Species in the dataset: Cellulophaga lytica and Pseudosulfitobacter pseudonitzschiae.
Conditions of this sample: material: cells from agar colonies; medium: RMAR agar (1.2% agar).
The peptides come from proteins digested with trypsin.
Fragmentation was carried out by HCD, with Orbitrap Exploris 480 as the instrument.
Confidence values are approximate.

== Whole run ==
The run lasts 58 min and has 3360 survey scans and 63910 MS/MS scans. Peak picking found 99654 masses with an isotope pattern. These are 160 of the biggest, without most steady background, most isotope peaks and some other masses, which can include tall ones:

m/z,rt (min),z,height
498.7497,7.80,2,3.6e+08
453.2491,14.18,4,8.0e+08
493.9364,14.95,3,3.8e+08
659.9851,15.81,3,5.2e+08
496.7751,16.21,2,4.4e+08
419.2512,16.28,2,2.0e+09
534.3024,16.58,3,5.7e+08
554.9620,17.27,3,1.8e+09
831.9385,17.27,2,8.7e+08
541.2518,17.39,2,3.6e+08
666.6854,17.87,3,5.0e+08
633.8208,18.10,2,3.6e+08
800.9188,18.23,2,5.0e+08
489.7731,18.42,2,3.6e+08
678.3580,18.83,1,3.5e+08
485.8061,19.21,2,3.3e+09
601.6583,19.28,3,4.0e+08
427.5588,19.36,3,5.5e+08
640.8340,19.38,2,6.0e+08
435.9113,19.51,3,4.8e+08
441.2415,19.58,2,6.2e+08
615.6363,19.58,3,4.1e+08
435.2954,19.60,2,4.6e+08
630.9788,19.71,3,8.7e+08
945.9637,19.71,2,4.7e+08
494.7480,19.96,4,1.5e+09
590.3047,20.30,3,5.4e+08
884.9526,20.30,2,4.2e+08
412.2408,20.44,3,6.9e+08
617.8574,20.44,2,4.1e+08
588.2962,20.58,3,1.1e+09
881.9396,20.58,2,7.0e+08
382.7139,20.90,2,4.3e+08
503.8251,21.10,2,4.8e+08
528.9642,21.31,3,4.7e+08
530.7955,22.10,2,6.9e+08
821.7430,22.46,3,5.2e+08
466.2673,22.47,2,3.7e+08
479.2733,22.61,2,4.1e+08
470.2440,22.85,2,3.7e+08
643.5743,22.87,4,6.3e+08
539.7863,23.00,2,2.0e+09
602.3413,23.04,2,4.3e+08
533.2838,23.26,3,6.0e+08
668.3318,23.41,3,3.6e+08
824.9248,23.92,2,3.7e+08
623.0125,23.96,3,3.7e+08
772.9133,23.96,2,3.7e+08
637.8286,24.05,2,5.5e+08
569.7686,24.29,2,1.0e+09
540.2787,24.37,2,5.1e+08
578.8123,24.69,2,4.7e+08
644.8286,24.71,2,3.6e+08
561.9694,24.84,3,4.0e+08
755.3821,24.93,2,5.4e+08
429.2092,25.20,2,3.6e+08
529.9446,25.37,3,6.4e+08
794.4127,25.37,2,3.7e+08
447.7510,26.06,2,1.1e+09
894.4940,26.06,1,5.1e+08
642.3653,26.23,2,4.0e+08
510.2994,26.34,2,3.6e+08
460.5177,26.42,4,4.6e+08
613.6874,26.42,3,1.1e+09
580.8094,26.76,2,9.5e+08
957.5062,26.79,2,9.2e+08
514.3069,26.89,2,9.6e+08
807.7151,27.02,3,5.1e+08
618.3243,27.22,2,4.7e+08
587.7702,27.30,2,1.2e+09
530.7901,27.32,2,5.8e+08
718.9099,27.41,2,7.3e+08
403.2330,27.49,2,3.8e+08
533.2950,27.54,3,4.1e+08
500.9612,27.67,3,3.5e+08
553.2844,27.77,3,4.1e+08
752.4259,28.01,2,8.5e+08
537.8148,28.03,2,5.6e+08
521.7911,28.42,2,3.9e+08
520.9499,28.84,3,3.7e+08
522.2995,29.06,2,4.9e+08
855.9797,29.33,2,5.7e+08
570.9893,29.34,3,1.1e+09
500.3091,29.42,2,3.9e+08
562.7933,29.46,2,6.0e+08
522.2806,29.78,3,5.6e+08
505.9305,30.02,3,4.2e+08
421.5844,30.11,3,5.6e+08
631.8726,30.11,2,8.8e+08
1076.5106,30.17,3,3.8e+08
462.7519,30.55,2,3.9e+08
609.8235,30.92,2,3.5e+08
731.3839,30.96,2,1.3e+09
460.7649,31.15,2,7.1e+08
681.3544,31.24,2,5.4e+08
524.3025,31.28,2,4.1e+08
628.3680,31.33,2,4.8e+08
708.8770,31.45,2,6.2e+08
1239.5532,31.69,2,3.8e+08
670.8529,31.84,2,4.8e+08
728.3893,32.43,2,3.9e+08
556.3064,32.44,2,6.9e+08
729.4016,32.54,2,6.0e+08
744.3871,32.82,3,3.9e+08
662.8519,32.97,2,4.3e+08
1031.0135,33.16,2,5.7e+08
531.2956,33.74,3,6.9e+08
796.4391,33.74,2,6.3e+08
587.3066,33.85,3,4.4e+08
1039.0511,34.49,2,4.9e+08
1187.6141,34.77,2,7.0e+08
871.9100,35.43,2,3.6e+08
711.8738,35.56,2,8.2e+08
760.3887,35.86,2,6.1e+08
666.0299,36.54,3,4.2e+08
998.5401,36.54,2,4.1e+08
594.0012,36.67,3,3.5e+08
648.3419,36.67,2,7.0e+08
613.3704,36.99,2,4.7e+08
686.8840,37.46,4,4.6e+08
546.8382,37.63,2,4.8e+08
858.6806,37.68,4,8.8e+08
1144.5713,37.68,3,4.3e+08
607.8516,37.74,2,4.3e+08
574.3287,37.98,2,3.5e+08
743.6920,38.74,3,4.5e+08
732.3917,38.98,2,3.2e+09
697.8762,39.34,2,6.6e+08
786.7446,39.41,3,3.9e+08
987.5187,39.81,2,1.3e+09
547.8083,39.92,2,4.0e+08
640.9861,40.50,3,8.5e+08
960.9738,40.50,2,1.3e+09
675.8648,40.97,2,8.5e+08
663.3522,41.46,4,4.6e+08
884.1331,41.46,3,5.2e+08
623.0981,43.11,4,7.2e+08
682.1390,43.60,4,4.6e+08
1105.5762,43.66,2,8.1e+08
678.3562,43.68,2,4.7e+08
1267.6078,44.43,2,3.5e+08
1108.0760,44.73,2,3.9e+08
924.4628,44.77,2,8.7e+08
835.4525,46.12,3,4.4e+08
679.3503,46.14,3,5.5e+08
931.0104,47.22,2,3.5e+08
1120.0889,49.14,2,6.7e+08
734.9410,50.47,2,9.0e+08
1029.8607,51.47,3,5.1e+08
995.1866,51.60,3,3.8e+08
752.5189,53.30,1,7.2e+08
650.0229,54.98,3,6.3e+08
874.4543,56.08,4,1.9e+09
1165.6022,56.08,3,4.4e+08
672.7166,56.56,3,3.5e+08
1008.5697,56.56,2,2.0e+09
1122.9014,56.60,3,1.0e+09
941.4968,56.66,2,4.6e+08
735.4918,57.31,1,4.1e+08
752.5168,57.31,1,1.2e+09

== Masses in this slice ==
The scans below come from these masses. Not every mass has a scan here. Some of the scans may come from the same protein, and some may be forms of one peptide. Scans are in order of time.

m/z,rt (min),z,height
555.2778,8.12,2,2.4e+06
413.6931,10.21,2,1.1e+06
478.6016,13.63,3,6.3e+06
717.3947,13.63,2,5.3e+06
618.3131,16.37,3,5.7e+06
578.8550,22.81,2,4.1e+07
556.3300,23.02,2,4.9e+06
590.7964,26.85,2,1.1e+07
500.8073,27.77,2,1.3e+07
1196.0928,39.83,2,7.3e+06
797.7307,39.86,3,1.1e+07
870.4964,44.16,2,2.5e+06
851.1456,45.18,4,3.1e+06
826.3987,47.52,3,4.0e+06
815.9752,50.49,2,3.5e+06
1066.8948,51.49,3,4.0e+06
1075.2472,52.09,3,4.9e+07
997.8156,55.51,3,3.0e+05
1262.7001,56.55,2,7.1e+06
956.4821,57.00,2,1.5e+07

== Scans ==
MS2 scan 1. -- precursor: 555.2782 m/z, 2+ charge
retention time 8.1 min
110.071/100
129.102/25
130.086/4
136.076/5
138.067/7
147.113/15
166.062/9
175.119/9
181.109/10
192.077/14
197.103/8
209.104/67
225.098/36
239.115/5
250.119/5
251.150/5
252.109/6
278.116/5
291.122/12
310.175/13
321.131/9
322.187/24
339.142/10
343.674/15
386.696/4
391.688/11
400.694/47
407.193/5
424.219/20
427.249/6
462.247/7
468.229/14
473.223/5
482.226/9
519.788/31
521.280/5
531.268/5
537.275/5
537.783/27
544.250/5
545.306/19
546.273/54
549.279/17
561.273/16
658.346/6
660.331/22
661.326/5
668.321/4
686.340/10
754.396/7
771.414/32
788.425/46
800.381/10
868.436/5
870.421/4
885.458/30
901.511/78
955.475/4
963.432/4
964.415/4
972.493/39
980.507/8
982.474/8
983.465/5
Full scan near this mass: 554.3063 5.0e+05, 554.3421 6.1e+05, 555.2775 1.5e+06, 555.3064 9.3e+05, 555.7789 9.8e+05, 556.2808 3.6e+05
Marked peaks: 110.071 -> immonium H, 129.102 -> y1-H2O, 130.086 -> y1-NH3, 136.076 -> immonium Y, 147.113 -> y1, 197.103 -> a2, 225.098 -> b2, 250.119 -> int(NY-CO), 251.150 -> int(LH), 252.109 -> int(HN), 278.116 -> int(NY), 310.175 -> y2, 321.131 -> b3-H2O, 339.142 -> b3, 343.674 -> b6++, 391.688 -> b7-H2O++, 400.694 -> b7++, 407.193 -> y3-NH3, 424.219 -> y3, 462.247 -> int(NPLH), 473.223 -> b8-H2O++, 482.226 -> b8++, 521.280 -> a5, 531.268 -> b5-H2O, 544.250 -> y4-NH3, 546.273 -> precursor-H2O++, 549.279 -> b5, 561.273 -> y4, 658.346 -> a6, 668.321 -> b6-H2O, 686.340 -> b6, 754.396 -> y6-NH3, 771.414 -> y6, 800.381 -> b7, 868.436 -> y7-NH3, 885.458 -> y7, 955.475 -> y8-NH3, 963.432 -> b8, 972.493 -> y8
Sequence: HSNPLHNYK - 0.99
Likely also present: AHLKDIQER/2 at m/z 555.31, with 175.119 -> y1, 209.104 -> b2, 322.187 -> b3, 545.306 -> y4, 660.331 -> y5, 788.425 -> y6, 901.511 -> y7

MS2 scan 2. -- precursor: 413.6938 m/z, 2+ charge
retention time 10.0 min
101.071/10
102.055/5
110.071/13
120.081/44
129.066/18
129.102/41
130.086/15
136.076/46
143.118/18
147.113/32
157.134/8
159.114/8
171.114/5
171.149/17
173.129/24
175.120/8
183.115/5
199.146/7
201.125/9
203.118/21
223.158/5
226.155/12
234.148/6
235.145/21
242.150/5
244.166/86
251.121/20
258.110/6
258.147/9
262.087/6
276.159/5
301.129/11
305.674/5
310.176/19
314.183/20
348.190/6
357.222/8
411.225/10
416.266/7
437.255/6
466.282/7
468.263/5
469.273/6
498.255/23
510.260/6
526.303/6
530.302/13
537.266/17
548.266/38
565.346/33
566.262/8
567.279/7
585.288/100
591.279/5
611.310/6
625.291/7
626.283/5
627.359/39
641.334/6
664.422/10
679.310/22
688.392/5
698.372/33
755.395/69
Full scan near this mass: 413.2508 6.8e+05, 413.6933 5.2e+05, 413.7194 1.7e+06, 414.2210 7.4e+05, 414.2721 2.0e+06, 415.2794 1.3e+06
Marked peaks: 102.055 -> immonium E, 120.081 -> immonium F, 129.102 -> y1-H2O, 130.086 -> y1-NH3, 147.113 -> y1, 234.148 -> y2, 251.121 -> a2, 348.190 -> y3, 548.266 -> y5, 679.310 -> y6
Sequence: FMAENSK - 0.90
Likely also present: AGLSSTYK/2 at m/z 413.72, with 129.066 -> b2, 242.150 -> b3, 310.176 -> y2, 411.225 -> y3, 498.255 -> y4, 585.288 -> y5, 698.372 -> y6, 755.395 -> y7

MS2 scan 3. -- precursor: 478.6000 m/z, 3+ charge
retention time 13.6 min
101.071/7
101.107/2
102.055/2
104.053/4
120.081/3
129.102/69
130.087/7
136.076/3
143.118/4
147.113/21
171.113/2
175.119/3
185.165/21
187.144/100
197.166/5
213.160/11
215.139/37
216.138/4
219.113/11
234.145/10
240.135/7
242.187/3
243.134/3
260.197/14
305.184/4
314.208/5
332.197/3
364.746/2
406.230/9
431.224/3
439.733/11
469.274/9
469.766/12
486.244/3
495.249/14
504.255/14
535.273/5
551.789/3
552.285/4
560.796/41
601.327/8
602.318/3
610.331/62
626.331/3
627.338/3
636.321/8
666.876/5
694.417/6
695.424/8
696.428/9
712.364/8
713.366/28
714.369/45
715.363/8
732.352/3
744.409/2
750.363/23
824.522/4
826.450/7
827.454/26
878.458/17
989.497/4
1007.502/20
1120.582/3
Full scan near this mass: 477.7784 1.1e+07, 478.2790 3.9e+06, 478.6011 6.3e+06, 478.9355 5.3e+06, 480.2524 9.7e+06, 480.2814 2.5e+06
Marked peaks: 101.107 -> immonium K, 102.055 -> immonium E, 129.102 -> y1-H2O, 130.087 -> y1-NH3, 147.113 -> y1, 185.165 -> int(LV-CO), 187.144 -> a2, 213.160 -> int(LV), 215.139 -> b2, 234.145 -> y2, 243.134 -> int(LE), 305.184 -> y3, 314.208 -> b3, 406.230 -> y4, 431.224 -> y8-NH3++, 439.733 -> y8++, 495.249 -> y9-H2O++, 504.255 -> y9++, 535.273 -> y5, 551.789 -> y10-H2O++, 552.285 -> y10-NH3++, 560.796 -> y10++, 601.327 -> y11-H2O++, 610.331 -> y11++, 636.321 -> y6, 666.876 -> y12++, 732.352 -> y7-H2O, 750.363 -> y7, 878.458 -> y8, 989.497 -> y9-H2O, 1007.502 -> y9, 1120.582 -> y10
Sequence: TLVLEKNTETASK - 0.99

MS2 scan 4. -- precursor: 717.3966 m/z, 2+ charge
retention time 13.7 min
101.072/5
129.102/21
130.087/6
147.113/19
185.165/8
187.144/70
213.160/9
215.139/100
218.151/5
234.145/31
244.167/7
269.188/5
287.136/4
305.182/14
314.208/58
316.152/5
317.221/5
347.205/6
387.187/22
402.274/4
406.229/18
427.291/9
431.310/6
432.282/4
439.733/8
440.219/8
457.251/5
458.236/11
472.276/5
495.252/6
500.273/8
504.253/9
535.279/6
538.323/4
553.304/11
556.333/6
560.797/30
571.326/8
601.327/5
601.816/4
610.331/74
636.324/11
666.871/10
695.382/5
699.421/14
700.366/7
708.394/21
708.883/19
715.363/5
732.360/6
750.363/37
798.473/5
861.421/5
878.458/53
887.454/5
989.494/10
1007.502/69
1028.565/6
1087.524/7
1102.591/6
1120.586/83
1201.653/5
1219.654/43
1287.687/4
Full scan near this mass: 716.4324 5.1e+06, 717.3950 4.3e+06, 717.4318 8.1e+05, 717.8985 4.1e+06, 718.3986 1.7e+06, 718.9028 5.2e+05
Same neutral mass as scan 3, in a different charge state and at about the same time. The peaks in common include that scan's y8, y8++, y9, y9++, y10, y10++, y11++ and y12++.
Marked peaks: 129.102 -> y1-H2O, 130.087 -> y1-NH3, 147.113 -> y1, 185.165 -> int(LV-CO), 187.144 -> a2, 213.160 -> int(LV), 215.139 -> b2, 234.145 -> y2, 305.182 -> y3, 314.208 -> b3, 406.229 -> y4, 427.291 -> b4, 439.733 -> y8++, 495.252 -> y9-H2O++, 504.253 -> y9++, 538.323 -> b5-H2O, 556.333 -> b5, 560.797 -> y10++, 601.327 -> y11-H2O++, 601.816 -> y11-NH3++, 610.331 -> y11++, 636.324 -> y6, 666.871 -> y12++, 708.394 -> precursor-H2O++, 708.883 -> precursor-NH3++, 732.360 -> y7-H2O, 750.363 -> y7, 798.473 -> b7, 878.458 -> y8, 989.494 -> y9-H2O, 1007.502 -> y9, 1028.565 -> b9, 1120.586 -> y10, 1201.653 -> y11-H2O, 1219.654 -> y11, 1287.687 -> b12
Sequence: TLVLEKNTETASK - 0.99

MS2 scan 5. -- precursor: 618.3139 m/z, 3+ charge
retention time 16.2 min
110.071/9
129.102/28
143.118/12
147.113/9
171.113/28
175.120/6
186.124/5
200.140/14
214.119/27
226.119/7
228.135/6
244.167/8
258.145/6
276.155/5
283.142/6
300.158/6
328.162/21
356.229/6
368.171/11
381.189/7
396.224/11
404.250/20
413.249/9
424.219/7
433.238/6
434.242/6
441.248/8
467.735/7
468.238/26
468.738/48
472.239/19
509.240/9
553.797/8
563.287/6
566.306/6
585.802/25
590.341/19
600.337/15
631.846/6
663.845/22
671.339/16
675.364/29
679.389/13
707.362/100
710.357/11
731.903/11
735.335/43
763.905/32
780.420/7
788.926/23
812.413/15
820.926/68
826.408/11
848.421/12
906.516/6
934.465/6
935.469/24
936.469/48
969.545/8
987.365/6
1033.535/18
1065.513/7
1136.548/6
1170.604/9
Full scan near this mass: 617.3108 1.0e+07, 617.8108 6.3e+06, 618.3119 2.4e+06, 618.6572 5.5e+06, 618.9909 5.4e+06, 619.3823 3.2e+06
Marked peaks: nothing assigned
Sequence: no confident match

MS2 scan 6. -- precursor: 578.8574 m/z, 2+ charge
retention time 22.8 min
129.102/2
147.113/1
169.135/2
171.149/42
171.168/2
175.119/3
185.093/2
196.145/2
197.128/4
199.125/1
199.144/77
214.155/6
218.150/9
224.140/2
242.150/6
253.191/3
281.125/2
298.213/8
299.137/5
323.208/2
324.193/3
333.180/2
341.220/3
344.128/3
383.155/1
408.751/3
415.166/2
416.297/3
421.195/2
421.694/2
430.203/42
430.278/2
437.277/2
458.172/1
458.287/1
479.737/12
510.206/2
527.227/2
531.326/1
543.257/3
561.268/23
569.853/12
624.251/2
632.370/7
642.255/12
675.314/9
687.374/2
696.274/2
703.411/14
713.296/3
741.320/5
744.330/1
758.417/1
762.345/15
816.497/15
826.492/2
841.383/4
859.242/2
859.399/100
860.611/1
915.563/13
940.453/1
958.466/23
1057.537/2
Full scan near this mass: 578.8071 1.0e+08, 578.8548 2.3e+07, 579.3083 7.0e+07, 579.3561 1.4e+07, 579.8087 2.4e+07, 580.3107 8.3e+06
Marked peaks: 175.119 -> y1, 214.155 -> a2, 224.140 -> b2-H2O, 242.150 -> b2, 323.208 -> b3-H2O, 324.193 -> b3-NH3, 341.220 -> b3, 408.751 -> y7++, 416.297 -> y3, 437.277 -> b4-NH3, 458.287 -> y8++, 531.326 -> y4, 569.853 -> precursor-H2O++, 632.370 -> y5, 703.411 -> y6, 816.497 -> y7, 915.563 -> y8
Sequence: QLVLATDLKR - 0.99
Likely also present: VVVPSNPMDAK/2 at m/z 578.81, with 147.113 -> y1, 199.144 -> b2, 218.150 -> y2, 298.213 -> b3, 333.180 -> y3, 561.268 -> y5, 675.314 -> y6, 762.345 -> y7, 859.399 -> y8, 958.466 -> y9, 1057.537 -> y10

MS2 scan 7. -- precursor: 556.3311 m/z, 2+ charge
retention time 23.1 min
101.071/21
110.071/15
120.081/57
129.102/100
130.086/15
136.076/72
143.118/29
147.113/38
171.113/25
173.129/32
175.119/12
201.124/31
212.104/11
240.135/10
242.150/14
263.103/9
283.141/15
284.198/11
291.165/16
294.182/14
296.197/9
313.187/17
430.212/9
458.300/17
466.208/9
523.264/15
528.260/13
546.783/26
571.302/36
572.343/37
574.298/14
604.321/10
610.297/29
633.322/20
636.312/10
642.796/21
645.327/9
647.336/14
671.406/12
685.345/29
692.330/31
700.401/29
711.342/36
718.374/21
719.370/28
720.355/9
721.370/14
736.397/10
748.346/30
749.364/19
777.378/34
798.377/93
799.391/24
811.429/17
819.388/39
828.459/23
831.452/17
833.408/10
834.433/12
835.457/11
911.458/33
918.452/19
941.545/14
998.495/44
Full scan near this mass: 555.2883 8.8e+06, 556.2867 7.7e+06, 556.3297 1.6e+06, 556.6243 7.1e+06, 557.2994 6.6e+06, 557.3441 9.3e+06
Marked peaks: 101.071 -> immonium Q, 129.102 -> y1-H2O, 130.086 -> y1-NH3, 143.118 -> a2, 147.113 -> y1, 171.113 -> b2, 284.198 -> b3, 458.300 -> y4, 572.343 -> y5, 700.401 -> y6, 811.429 -> y7-NH3, 828.459 -> y7, 941.545 -> y8
Sequence: GLLQQNPTLK - 0.99
Likely also present: KYPNAFLIADQKEK/3 at m/z 555.64, with 574.298 -> b5, 647.336 -> y5, 718.374 -> y6, 721.370 -> b6

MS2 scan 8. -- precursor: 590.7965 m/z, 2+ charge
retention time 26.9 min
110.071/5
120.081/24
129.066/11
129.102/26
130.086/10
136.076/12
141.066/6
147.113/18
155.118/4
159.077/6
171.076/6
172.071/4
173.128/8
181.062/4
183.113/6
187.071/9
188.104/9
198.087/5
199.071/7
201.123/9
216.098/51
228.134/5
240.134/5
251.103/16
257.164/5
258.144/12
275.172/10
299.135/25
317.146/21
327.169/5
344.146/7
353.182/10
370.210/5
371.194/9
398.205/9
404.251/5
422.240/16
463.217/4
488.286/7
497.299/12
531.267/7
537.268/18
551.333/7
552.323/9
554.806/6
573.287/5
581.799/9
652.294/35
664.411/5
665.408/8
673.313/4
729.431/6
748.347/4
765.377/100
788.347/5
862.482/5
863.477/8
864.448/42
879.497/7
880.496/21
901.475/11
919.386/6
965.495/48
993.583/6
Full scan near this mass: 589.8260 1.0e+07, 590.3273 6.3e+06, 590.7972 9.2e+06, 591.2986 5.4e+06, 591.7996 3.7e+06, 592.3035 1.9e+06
Marked peaks: 120.081 -> immonium F, 129.102 -> y1-H2O, 130.086 -> y1-NH3, 147.113 -> y1, 173.128 -> int(TV-CO), 183.113 -> int(TV-H2O), 188.104 -> a2, 198.087 -> b2-H2O, 199.071 -> b2-NH3, 201.123 -> int(TV), 216.098 -> b2, 258.144 -> y2-NH3, 275.172 -> y2, 299.135 -> b3-H2O, 317.146 -> b3, 344.146 -> int(LDD), 398.205 -> b4-H2O, 422.240 -> y3, 531.267 -> y9-H2O++, 537.268 -> y4, 652.294 -> y5, 748.347 -> y6-NH3, 765.377 -> y6, 864.448 -> y7, 965.495 -> y8
Sequence: TNTVLDDFQK - 0.99

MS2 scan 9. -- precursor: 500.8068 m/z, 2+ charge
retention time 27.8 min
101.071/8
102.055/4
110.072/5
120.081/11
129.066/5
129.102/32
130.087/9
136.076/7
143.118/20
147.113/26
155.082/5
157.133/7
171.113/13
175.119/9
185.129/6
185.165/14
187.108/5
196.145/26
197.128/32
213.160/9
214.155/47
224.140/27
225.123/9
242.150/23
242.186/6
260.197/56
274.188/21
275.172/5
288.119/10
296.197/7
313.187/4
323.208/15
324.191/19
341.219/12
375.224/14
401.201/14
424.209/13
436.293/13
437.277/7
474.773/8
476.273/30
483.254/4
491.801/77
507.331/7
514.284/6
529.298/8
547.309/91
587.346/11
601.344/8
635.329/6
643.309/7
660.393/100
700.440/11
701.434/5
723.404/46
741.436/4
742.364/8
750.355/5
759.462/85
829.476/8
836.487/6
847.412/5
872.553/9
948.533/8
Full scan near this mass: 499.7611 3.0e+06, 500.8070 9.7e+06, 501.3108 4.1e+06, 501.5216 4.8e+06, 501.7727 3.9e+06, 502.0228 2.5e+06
Compared with scan 6, this peptide measures about 156.10 Da lighter. Shared peaks include that scan's b2 and b3. Shifted by that mass: scan 6's y3 to 260.197 (y2 here), y4 to 375.224 (y3 here), y5 to 476.273 (y4 here), y6 to 547.309 (y5 here), y7 to 660.393 (y6 here).
Marked peaks: 101.071 -> a1, 129.102 -> y1-H2O, 130.087 -> y1-NH3, 147.113 -> y1, 157.133 -> int(LA-CO), 185.129 -> int(LA), 185.165 -> int(LV-CO), 213.160 -> int(LV), 214.155 -> a2, 224.140 -> b2-H2O, 225.123 -> b2-NH3, 242.150 -> b2, 242.186 -> y2-H2O, 260.197 -> y2, 288.119 -> int(ATD), 323.208 -> b3-H2O, 324.191 -> b3-NH3, 341.219 -> b3, 375.224 -> y3, 401.201 -> int(LATD), 436.293 -> b4-H2O, 437.277 -> b4-NH3, 476.273 -> y4, 491.801 -> precursor-H2O++, 507.331 -> b5-H2O, 529.298 -> y5-H2O, 547.309 -> y5, 660.393 -> y6, 723.404 -> b7-H2O, 759.462 -> y7, 836.487 -> b8-H2O, 872.553 -> y8
Sequence: QLVLATDLK - 0.99

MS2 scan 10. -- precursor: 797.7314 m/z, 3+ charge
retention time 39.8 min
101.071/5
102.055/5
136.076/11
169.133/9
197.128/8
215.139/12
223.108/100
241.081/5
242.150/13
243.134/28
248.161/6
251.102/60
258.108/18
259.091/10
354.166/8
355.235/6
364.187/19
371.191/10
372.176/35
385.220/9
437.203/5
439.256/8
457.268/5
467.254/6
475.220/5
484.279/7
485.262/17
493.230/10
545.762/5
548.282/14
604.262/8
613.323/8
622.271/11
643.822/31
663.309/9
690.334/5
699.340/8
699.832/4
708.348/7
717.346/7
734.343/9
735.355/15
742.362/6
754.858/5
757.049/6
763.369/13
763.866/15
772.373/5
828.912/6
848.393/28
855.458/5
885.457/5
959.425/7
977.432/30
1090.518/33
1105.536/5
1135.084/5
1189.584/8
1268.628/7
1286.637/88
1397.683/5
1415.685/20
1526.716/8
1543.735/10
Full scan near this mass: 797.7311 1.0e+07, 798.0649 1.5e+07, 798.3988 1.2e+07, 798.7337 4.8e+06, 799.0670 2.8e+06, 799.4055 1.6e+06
Marked peaks: 101.071 -> immonium Q, 102.055 -> immonium E, 136.076 -> immonium Y, 169.133 -> int(PV-CO), 197.128 -> int(PV), 215.139 -> int(LE-CO), 223.108 -> a2, 241.081 -> int(EE-H2O), 242.150 -> int(IQ), 243.134 -> int(LE), 248.161 -> y2, 251.102 -> b2, 258.108 -> int(QE), 259.091 -> int(EE), 354.166 -> int(LEE-H2O), 355.235 -> int(LIQ), 364.187 -> b3, 371.191 -> int(IQE), 372.176 -> int(LEE), 385.220 -> y3, 439.256 -> int(EPVL), 475.220 -> b4-H2O, 484.279 -> int(ELIQ), 485.262 -> int(LEEL), 493.230 -> b4, 545.762 -> y9++, 548.282 -> y4, 604.262 -> b5-H2O, 622.271 -> b5, 643.822 -> y11++, 663.309 -> y5, 699.340 -> y12-H2O++, 699.832 -> y12-NH3++, 708.348 -> y12++, 717.346 -> b6-H2O, 734.343 -> y6, 735.355 -> b6, 763.369 -> y13-H2O++, 763.866 -> y13-NH3++, 772.373 -> y13++, 828.912 -> y14++, 848.393 -> y7, 885.457 -> y15++, 959.425 -> y8-H2O, 977.432 -> y8, 1090.518 -> y9, 1105.536 -> b9, 1189.584 -> y10, 1268.628 -> y11-H2O, 1286.637 -> y11, 1415.685 -> y12, 1526.716 -> y13-NH3, 1543.735 -> y13
Sequence: SYLEELIQEPVLENADYHTK - 0.99

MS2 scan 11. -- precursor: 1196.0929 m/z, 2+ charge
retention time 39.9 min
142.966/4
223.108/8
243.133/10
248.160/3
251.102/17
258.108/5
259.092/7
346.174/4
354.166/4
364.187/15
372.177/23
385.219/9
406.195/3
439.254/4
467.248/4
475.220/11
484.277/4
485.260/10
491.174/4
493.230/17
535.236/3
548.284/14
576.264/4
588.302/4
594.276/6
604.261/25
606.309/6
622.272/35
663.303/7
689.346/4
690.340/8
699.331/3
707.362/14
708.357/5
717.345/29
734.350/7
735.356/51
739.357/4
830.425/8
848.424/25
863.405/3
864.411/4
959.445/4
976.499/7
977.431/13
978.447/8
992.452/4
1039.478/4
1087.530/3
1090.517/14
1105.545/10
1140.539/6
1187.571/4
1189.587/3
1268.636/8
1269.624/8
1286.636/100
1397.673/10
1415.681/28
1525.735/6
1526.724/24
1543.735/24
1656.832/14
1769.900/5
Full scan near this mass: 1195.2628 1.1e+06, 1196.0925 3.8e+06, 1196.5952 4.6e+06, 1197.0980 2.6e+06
Same neutral mass as scan 10, at another charge and at about the same time. The peaks in common include that scan's y4, y6, y8, y9, y10, y11, y12 and y13.
Marked peaks: 223.108 -> a2, 243.133 -> int(LE), 248.160 -> y2, 251.102 -> b2, 258.108 -> int(QE), 259.092 -> int(EE), 346.174 -> b3-H2O, 354.166 -> int(LEE-H2O), 364.187 -> b3, 372.177 -> int(LEE), 385.219 -> y3, 406.195 -> int(YLE), 439.254 -> int(EPVL), 475.220 -> b4-H2O, 484.277 -> int(ELIQ), 485.260 -> int(LEEL), 493.230 -> b4, 535.236 -> int(YLEE), 548.284 -> y4, 594.276 -> a5, 604.261 -> b5-H2O, 622.272 -> b5, 707.362 -> a6, 717.345 -> b6-H2O, 734.350 -> y6, 735.356 -> b6, 830.425 -> b7-H2O, 976.499 -> b8, 977.431 -> y8, 1087.530 -> b9-H2O, 1090.517 -> y9, 1105.545 -> b9, 1187.571 -> precursor-NH3++, 1189.587 -> y10, 1268.636 -> y11-H2O, 1286.636 -> y11, 1397.673 -> y12-H2O, 1415.681 -> y12, 1525.735 -> y13-H2O, 1526.724 -> y13-NH3, 1543.735 -> y13, 1656.832 -> y14, 1769.900 -> y15
Sequence: SYLEELIQEPVLENADYHTK - 0.99

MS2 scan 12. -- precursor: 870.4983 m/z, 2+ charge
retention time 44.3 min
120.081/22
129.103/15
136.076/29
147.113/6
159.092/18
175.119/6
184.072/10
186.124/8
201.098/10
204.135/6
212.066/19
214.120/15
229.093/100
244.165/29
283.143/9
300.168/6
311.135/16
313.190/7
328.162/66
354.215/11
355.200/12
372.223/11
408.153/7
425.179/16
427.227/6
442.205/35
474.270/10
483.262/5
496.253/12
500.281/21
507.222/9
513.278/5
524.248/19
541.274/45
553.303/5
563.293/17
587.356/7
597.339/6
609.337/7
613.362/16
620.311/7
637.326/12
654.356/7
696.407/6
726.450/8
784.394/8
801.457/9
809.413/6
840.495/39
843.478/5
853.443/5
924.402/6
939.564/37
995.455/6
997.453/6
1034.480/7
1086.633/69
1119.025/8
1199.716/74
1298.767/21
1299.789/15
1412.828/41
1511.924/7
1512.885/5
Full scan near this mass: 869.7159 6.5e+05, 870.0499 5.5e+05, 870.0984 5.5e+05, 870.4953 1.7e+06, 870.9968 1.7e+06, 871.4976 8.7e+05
Marked peaks: 120.081 -> immonium F, 129.103 -> y1-H2O, 147.113 -> y1, 186.124 -> int(NV-CO), 201.098 -> a2, 212.066 -> b2-NH3, 214.120 -> int(NV), 229.093 -> b2, 244.165 -> y2, 300.168 -> a3, 311.135 -> b3-NH3, 328.162 -> b3, 354.215 -> y3-H2O, 355.200 -> y3-NH3, 372.223 -> y3, 425.179 -> b4-NH3, 427.227 -> int(NVNV), 442.205 -> b4, 474.270 -> int(NVLF), 483.262 -> y4-NH3, 500.281 -> y4, 513.278 -> a5, 524.248 -> b5-NH3, 541.274 -> b5, 613.362 -> y5, 637.326 -> b6-NH3, 654.356 -> b6, 726.450 -> y6, 784.394 -> b7-NH3, 840.495 -> y7, 939.564 -> y8, 1086.633 -> y9, 1199.716 -> y10, 1412.828 -> y12
Sequence: NNVNVLFVNLLQQPK - 0.99

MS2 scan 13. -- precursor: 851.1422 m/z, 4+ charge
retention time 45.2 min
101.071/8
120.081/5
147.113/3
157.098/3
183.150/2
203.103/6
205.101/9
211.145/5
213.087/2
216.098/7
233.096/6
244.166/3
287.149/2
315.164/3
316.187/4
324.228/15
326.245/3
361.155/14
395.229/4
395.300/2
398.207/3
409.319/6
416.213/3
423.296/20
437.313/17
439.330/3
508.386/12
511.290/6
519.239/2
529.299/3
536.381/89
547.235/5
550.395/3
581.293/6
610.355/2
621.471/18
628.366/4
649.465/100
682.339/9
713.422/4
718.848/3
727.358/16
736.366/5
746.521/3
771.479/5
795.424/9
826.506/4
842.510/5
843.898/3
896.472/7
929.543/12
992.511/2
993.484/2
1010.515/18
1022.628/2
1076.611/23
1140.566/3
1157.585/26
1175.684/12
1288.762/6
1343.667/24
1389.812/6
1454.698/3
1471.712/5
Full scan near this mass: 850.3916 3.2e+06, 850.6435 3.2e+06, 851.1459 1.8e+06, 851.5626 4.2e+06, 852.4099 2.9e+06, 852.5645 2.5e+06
Marked peaks: nothing assigned
Sequence: unidentified

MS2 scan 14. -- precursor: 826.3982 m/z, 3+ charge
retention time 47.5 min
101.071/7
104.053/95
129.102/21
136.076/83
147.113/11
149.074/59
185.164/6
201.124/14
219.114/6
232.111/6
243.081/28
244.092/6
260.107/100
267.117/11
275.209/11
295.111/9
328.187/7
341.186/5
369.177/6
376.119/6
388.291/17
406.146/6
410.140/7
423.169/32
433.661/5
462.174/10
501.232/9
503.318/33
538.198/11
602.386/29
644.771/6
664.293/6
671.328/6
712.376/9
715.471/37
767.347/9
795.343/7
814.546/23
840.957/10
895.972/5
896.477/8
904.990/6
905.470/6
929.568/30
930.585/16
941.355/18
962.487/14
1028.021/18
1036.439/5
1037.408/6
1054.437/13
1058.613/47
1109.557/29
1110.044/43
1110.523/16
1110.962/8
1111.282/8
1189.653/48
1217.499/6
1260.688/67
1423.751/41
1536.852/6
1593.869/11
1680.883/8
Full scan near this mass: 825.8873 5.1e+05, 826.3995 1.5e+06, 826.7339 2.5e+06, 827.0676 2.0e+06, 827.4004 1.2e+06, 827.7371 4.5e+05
Marked peaks: 101.071 -> immonium Q, 104.053 -> immonium M, 129.102 -> y1-H2O, 136.076 -> immonium Y, 147.113 -> y1, 232.111 -> a2, 243.081 -> b2-NH3, 244.092 -> int(DQ), 260.107 -> b2, 267.117 -> int(YM-CO), 275.209 -> y2, 295.111 -> int(YM), 328.187 -> int(DVL), 376.119 -> int(MED), 388.291 -> y3, 406.146 -> b3-NH3, 410.140 -> int(YMD), 423.169 -> b3, 503.318 -> y4, 538.198 -> int(QYMD), 602.386 -> y5, 712.376 -> y12++, 715.471 -> y6, 814.546 -> y7, 840.957 -> y15++, 895.972 -> y16-H2O++, 896.477 -> y16-NH3++, 904.990 -> y16++, 929.568 -> y8, 941.355 -> b8, 962.487 -> y17++, 1028.021 -> y18++, 1036.439 -> b9-H2O, 1037.408 -> b9-NH3, 1054.437 -> b9, 1058.613 -> y9, 1109.557 -> y19++, 1189.653 -> y10, 1217.499 -> b10, 1260.688 -> y11, 1423.751 -> y12, 1536.852 -> y13, 1593.869 -> y14, 1680.883 -> y15
Sequence: MQYMDQSGLYAMEDVLVDLKK - 0.99

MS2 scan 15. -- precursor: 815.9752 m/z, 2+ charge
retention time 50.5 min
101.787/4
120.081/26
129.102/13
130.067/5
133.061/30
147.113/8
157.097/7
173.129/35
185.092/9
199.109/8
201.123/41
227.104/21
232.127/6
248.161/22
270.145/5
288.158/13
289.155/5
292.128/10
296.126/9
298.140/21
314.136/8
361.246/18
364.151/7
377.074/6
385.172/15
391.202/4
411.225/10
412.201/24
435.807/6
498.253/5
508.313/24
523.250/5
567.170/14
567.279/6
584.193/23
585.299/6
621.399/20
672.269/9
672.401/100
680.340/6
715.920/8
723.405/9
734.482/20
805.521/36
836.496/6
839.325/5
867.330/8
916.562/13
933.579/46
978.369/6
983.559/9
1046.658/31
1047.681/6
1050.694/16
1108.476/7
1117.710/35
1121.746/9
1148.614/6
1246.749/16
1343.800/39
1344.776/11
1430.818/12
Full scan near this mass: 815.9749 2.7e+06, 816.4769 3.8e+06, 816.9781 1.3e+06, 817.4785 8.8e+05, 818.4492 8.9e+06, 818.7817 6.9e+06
Marked peaks: 120.081 -> immonium F, 129.102 -> y1-H2O, 147.113 -> y1, 157.097 -> int(SP-CO), 173.129 -> a2, 185.092 -> int(SP), 199.109 -> int(PE-CO), 201.123 -> b2, 227.104 -> int(PE), 248.161 -> y2, 270.145 -> b3-H2O, 288.158 -> b3, 296.126 -> int(SPE-H2O), 298.140 -> int(PEA), 314.136 -> int(SPE), 361.246 -> y3, 385.172 -> int(SPEA), 411.225 -> int(PEAL), 508.313 -> y4, 567.279 -> b6-H2O, 621.399 -> y5, 672.401 -> y12++, 715.920 -> y13++, 734.482 -> y6, 805.521 -> y7, 916.562 -> y8-NH3, 933.579 -> y8, 1046.658 -> y9, 1117.710 -> y10, 1246.749 -> y11, 1343.800 -> y12, 1430.818 -> y13
Sequence: SLSPEALQALLFITK - 0.99

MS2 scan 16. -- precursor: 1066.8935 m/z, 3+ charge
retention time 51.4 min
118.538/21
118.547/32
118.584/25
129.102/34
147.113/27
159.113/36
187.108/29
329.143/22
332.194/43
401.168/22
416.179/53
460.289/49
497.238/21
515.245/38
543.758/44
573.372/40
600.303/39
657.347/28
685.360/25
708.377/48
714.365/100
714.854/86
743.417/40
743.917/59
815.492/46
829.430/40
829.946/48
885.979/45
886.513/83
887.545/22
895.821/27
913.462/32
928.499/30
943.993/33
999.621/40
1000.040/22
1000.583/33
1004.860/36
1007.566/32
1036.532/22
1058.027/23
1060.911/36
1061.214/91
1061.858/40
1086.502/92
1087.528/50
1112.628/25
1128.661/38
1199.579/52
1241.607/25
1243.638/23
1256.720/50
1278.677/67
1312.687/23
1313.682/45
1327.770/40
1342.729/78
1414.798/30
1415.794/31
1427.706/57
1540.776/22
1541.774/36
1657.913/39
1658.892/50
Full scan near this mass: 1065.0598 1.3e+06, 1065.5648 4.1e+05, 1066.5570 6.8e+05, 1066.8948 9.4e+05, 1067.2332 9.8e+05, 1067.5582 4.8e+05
Marked peaks: nothing assigned
Sequence: no confident match

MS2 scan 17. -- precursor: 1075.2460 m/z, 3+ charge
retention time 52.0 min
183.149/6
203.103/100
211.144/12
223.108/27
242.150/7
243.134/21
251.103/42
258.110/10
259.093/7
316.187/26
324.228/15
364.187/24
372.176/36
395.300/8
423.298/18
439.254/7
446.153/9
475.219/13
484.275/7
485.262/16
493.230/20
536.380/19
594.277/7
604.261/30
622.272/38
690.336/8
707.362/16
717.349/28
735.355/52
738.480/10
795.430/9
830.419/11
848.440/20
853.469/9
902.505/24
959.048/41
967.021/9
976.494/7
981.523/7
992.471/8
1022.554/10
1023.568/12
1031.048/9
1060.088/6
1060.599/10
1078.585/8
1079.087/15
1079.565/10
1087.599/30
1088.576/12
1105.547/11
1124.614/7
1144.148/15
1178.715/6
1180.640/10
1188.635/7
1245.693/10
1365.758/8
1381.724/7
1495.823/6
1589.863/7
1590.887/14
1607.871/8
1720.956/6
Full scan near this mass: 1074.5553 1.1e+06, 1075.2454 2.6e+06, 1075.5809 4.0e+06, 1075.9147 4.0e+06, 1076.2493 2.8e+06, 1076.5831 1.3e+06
Compared with scan 10, the neutral mass is about 832.54 Da heavier. The peaks in common include that scan's b2, b3, b4, b5, b6 and b9. Shifted by that mass, divided by the ion's charge: that scan's y11++ to 1060.088 (y19++ here), y12++ to 1124.614 (y20++ here), y13++ to 1188.635 (y21++ here).
Marked peaks: 183.149 -> int(IP-CO), 203.103 -> y2, 211.144 -> int(IP), 223.108 -> a2, 242.150 -> int(IQ), 243.134 -> int(LE), 251.103 -> b2, 258.110 -> int(QE), 259.093 -> int(EE), 316.187 -> y3, 324.228 -> int(IPL), 364.187 -> b3, 372.176 -> int(LEE), 423.298 -> int(PLLV), 439.254 -> int(EPVL), 475.219 -> b4-H2O, 484.275 -> int(ELIQ), 485.262 -> int(LEEL), 493.230 -> b4, 536.380 -> int(PLLVL), 594.277 -> a5, 604.261 -> b5-H2O, 622.272 -> b5, 707.362 -> a6, 717.349 -> b6-H2O, 735.355 -> b6, 738.480 -> y7, 848.440 -> b7, 976.494 -> b8, 1060.088 -> y19++, 1060.599 -> y19++ isotope, 1105.547 -> b9, 1124.614 -> y20++, 1188.635 -> y21++
Sequence: SYLEELIQEPVLENADYHTKIPLLVLPS - 0.90

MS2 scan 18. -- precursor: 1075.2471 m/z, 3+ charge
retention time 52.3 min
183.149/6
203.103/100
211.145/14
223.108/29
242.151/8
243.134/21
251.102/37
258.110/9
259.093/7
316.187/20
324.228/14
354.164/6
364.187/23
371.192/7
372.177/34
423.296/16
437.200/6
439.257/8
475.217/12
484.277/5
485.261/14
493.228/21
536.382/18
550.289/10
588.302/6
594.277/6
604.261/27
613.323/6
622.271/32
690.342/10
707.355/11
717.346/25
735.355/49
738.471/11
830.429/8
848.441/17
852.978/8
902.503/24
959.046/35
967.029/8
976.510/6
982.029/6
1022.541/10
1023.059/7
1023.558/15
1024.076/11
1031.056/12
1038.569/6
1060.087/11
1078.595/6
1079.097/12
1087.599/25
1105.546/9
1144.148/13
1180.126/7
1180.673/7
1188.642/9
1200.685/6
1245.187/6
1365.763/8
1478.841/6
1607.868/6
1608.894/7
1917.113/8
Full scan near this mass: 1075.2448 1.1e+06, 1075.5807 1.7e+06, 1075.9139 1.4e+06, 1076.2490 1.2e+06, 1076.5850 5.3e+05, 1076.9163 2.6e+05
The same precursor as scan 17 and at about the same time. The peaks in common include that scan's b6, b7, b9, y2, y3, y7, y19++ and y21++.
Marked peaks: 183.149 -> int(IP-CO), 203.103 -> y2, 211.145 -> int(IP), 223.108 -> a2, 242.151 -> int(IQ), 243.134 -> int(LE), 251.102 -> b2, 258.110 -> int(QE), 259.093 -> int(EE), 316.187 -> y3, 324.228 -> int(IPL), 354.164 -> int(LEE-H2O), 364.187 -> b3, 371.192 -> int(IQE), 372.177 -> int(LEE), 423.296 -> int(PLLV), 439.257 -> int(EPVL), 475.217 -> b4-H2O, 484.277 -> int(ELIQ), 485.261 -> int(LEEL), 493.228 -> b4, 536.382 -> int(PLLVL), 594.277 -> a5, 604.261 -> b5-H2O, 622.271 -> b5, 717.346 -> b6-H2O, 735.355 -> b6, 738.471 -> y7, 830.429 -> b7-H2O, 848.441 -> b7, 1060.087 -> y19++, 1105.546 -> b9, 1180.126 -> y21-NH3++, 1188.642 -> y21++, 1245.187 -> y22++
Sequence: SYLEELIQEPVLENADYHTKIPLLVLPS - 0.90

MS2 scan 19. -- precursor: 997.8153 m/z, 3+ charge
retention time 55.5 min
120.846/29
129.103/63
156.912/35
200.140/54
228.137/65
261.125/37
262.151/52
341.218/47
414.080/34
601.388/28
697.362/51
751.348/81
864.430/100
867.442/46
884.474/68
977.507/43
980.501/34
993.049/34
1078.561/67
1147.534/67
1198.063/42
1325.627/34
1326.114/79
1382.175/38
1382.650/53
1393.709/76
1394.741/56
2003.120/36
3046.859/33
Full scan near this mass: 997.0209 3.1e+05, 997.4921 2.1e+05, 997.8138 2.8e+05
Marked peaks: nothing assigned
Sequence: unidentified

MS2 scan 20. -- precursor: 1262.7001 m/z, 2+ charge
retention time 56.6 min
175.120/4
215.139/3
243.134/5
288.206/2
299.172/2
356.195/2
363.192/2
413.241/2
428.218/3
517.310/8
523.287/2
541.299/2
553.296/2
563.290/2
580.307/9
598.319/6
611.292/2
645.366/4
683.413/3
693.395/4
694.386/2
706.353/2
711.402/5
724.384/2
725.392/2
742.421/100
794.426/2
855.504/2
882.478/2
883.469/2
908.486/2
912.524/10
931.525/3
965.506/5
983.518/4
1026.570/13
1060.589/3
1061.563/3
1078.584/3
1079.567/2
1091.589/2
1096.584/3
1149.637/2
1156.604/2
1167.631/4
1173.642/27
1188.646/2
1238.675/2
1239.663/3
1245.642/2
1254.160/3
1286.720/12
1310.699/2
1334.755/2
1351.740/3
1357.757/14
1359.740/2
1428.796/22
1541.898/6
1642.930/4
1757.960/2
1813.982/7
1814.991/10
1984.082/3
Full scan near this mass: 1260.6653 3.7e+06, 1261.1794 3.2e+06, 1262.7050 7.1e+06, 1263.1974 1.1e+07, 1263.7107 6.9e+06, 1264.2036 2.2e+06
Marked peaks: 175.120 -> y1, 215.139 -> a2, 243.134 -> b2, 288.206 -> y2, 299.172 -> int(IGQ), 356.195 -> int(IGQG), 413.241 -> b4, 517.310 -> y5, 523.287 -> b5-H2O, 541.299 -> b5, 580.307 -> b6-H2O, 598.319 -> b6, 645.366 -> y7, 683.413 -> a7, 693.395 -> b7-H2O, 694.386 -> b7-NH3, 711.402 -> b7, 725.392 -> y8-NH3, 742.421 -> y8, 855.504 -> y9, 882.478 -> b9, 912.524 -> y10, 965.506 -> b10-H2O, 983.518 -> b10, 1026.570 -> y11, 1078.584 -> b11-H2O, 1079.567 -> b11-NH3, 1096.584 -> b11, 1149.637 -> b12-H2O, 1156.604 -> y12-NH3, 1167.631 -> b12, 1173.642 -> y12, 1238.675 -> b13, 1286.720 -> y13, 1334.755 -> b14-NH3, 1351.740 -> b14, 1357.757 -> y14, 1428.796 -> y15, 1541.898 -> y16, 1642.930 -> y17, 1813.982 -> y19, 1814.991 -> y19 isotope, 1984.082 -> y21
Sequence: ELIGQGIGNTIAAIFNGIPGAGATIR - 0.99

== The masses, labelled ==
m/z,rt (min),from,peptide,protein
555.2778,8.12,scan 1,HSNPLHNYK,UspA domain-containing protein (F0RDV6)
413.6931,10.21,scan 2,FMAENSK,UspA domain-containing protein (F0RDV6)
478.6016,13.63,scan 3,TLVLEKNTETASK,UspA domain-containing protein (F0RDV6)
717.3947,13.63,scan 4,TLVLEKNTETASK,UspA domain-containing protein (F0RDV6)
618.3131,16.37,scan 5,unknown,-
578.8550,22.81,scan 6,QLVLATDLKR,UspA domain-containing protein (F0RDV6)
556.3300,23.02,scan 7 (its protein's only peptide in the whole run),GLLQQNPTLK,Glycosyl transferase family 9 (F0RHF3) (rests on one peptide)
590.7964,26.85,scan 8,TNTVLDDFQK,UspA domain-containing protein (F0RDV6)
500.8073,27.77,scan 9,QLVLATDLK,UspA domain-containing protein (F0RDV6)
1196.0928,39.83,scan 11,SYLEELIQEPVLENADYHTK,UspA domain-containing protein (F0RDV6)
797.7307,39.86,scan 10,SYLEELIQEPVLENADYHTK,UspA domain-containing protein (F0RDV6)
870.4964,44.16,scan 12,NNVNVLFVNLLQQPK,Sulphate transporter (F0RFN0)
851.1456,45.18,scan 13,unknown,-
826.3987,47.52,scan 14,MQYMDQSGLYAMEDVLVDLKK,Sulphate transporter (F0RFN0)
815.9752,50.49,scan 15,SLSPEALQALLFITK,UspA domain-containing protein (F0RDV6)
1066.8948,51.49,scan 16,unknown,-
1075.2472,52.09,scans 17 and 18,SYLEELIQEPVLENADYHTKIPLLVLPS,UspA domain-containing protein (F0RDV6)
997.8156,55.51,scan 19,unknown,-
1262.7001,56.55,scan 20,ELIGQGIGNTIAAIFNGIPGAGATIR,Sulphate transporter (F0RFN0)
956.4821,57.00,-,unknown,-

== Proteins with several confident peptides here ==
- Scans 1, 2, 3, 4, 6, 8, 9, 10, 11, 15, 17 and 18: 9 peptides of UspA domain-containing protein (Celly_2045, F0RDV6). These scans cover residues 47-66, 80-88, 157-181, 194-203 and 253-280 of its 280 residues.
- Scans 12, 14 and 20: 3 peptides of Sulphate transporter (Celly_1150, F0RFN0). These scans cover residues 340-365 and 549-584 of its 621 residues.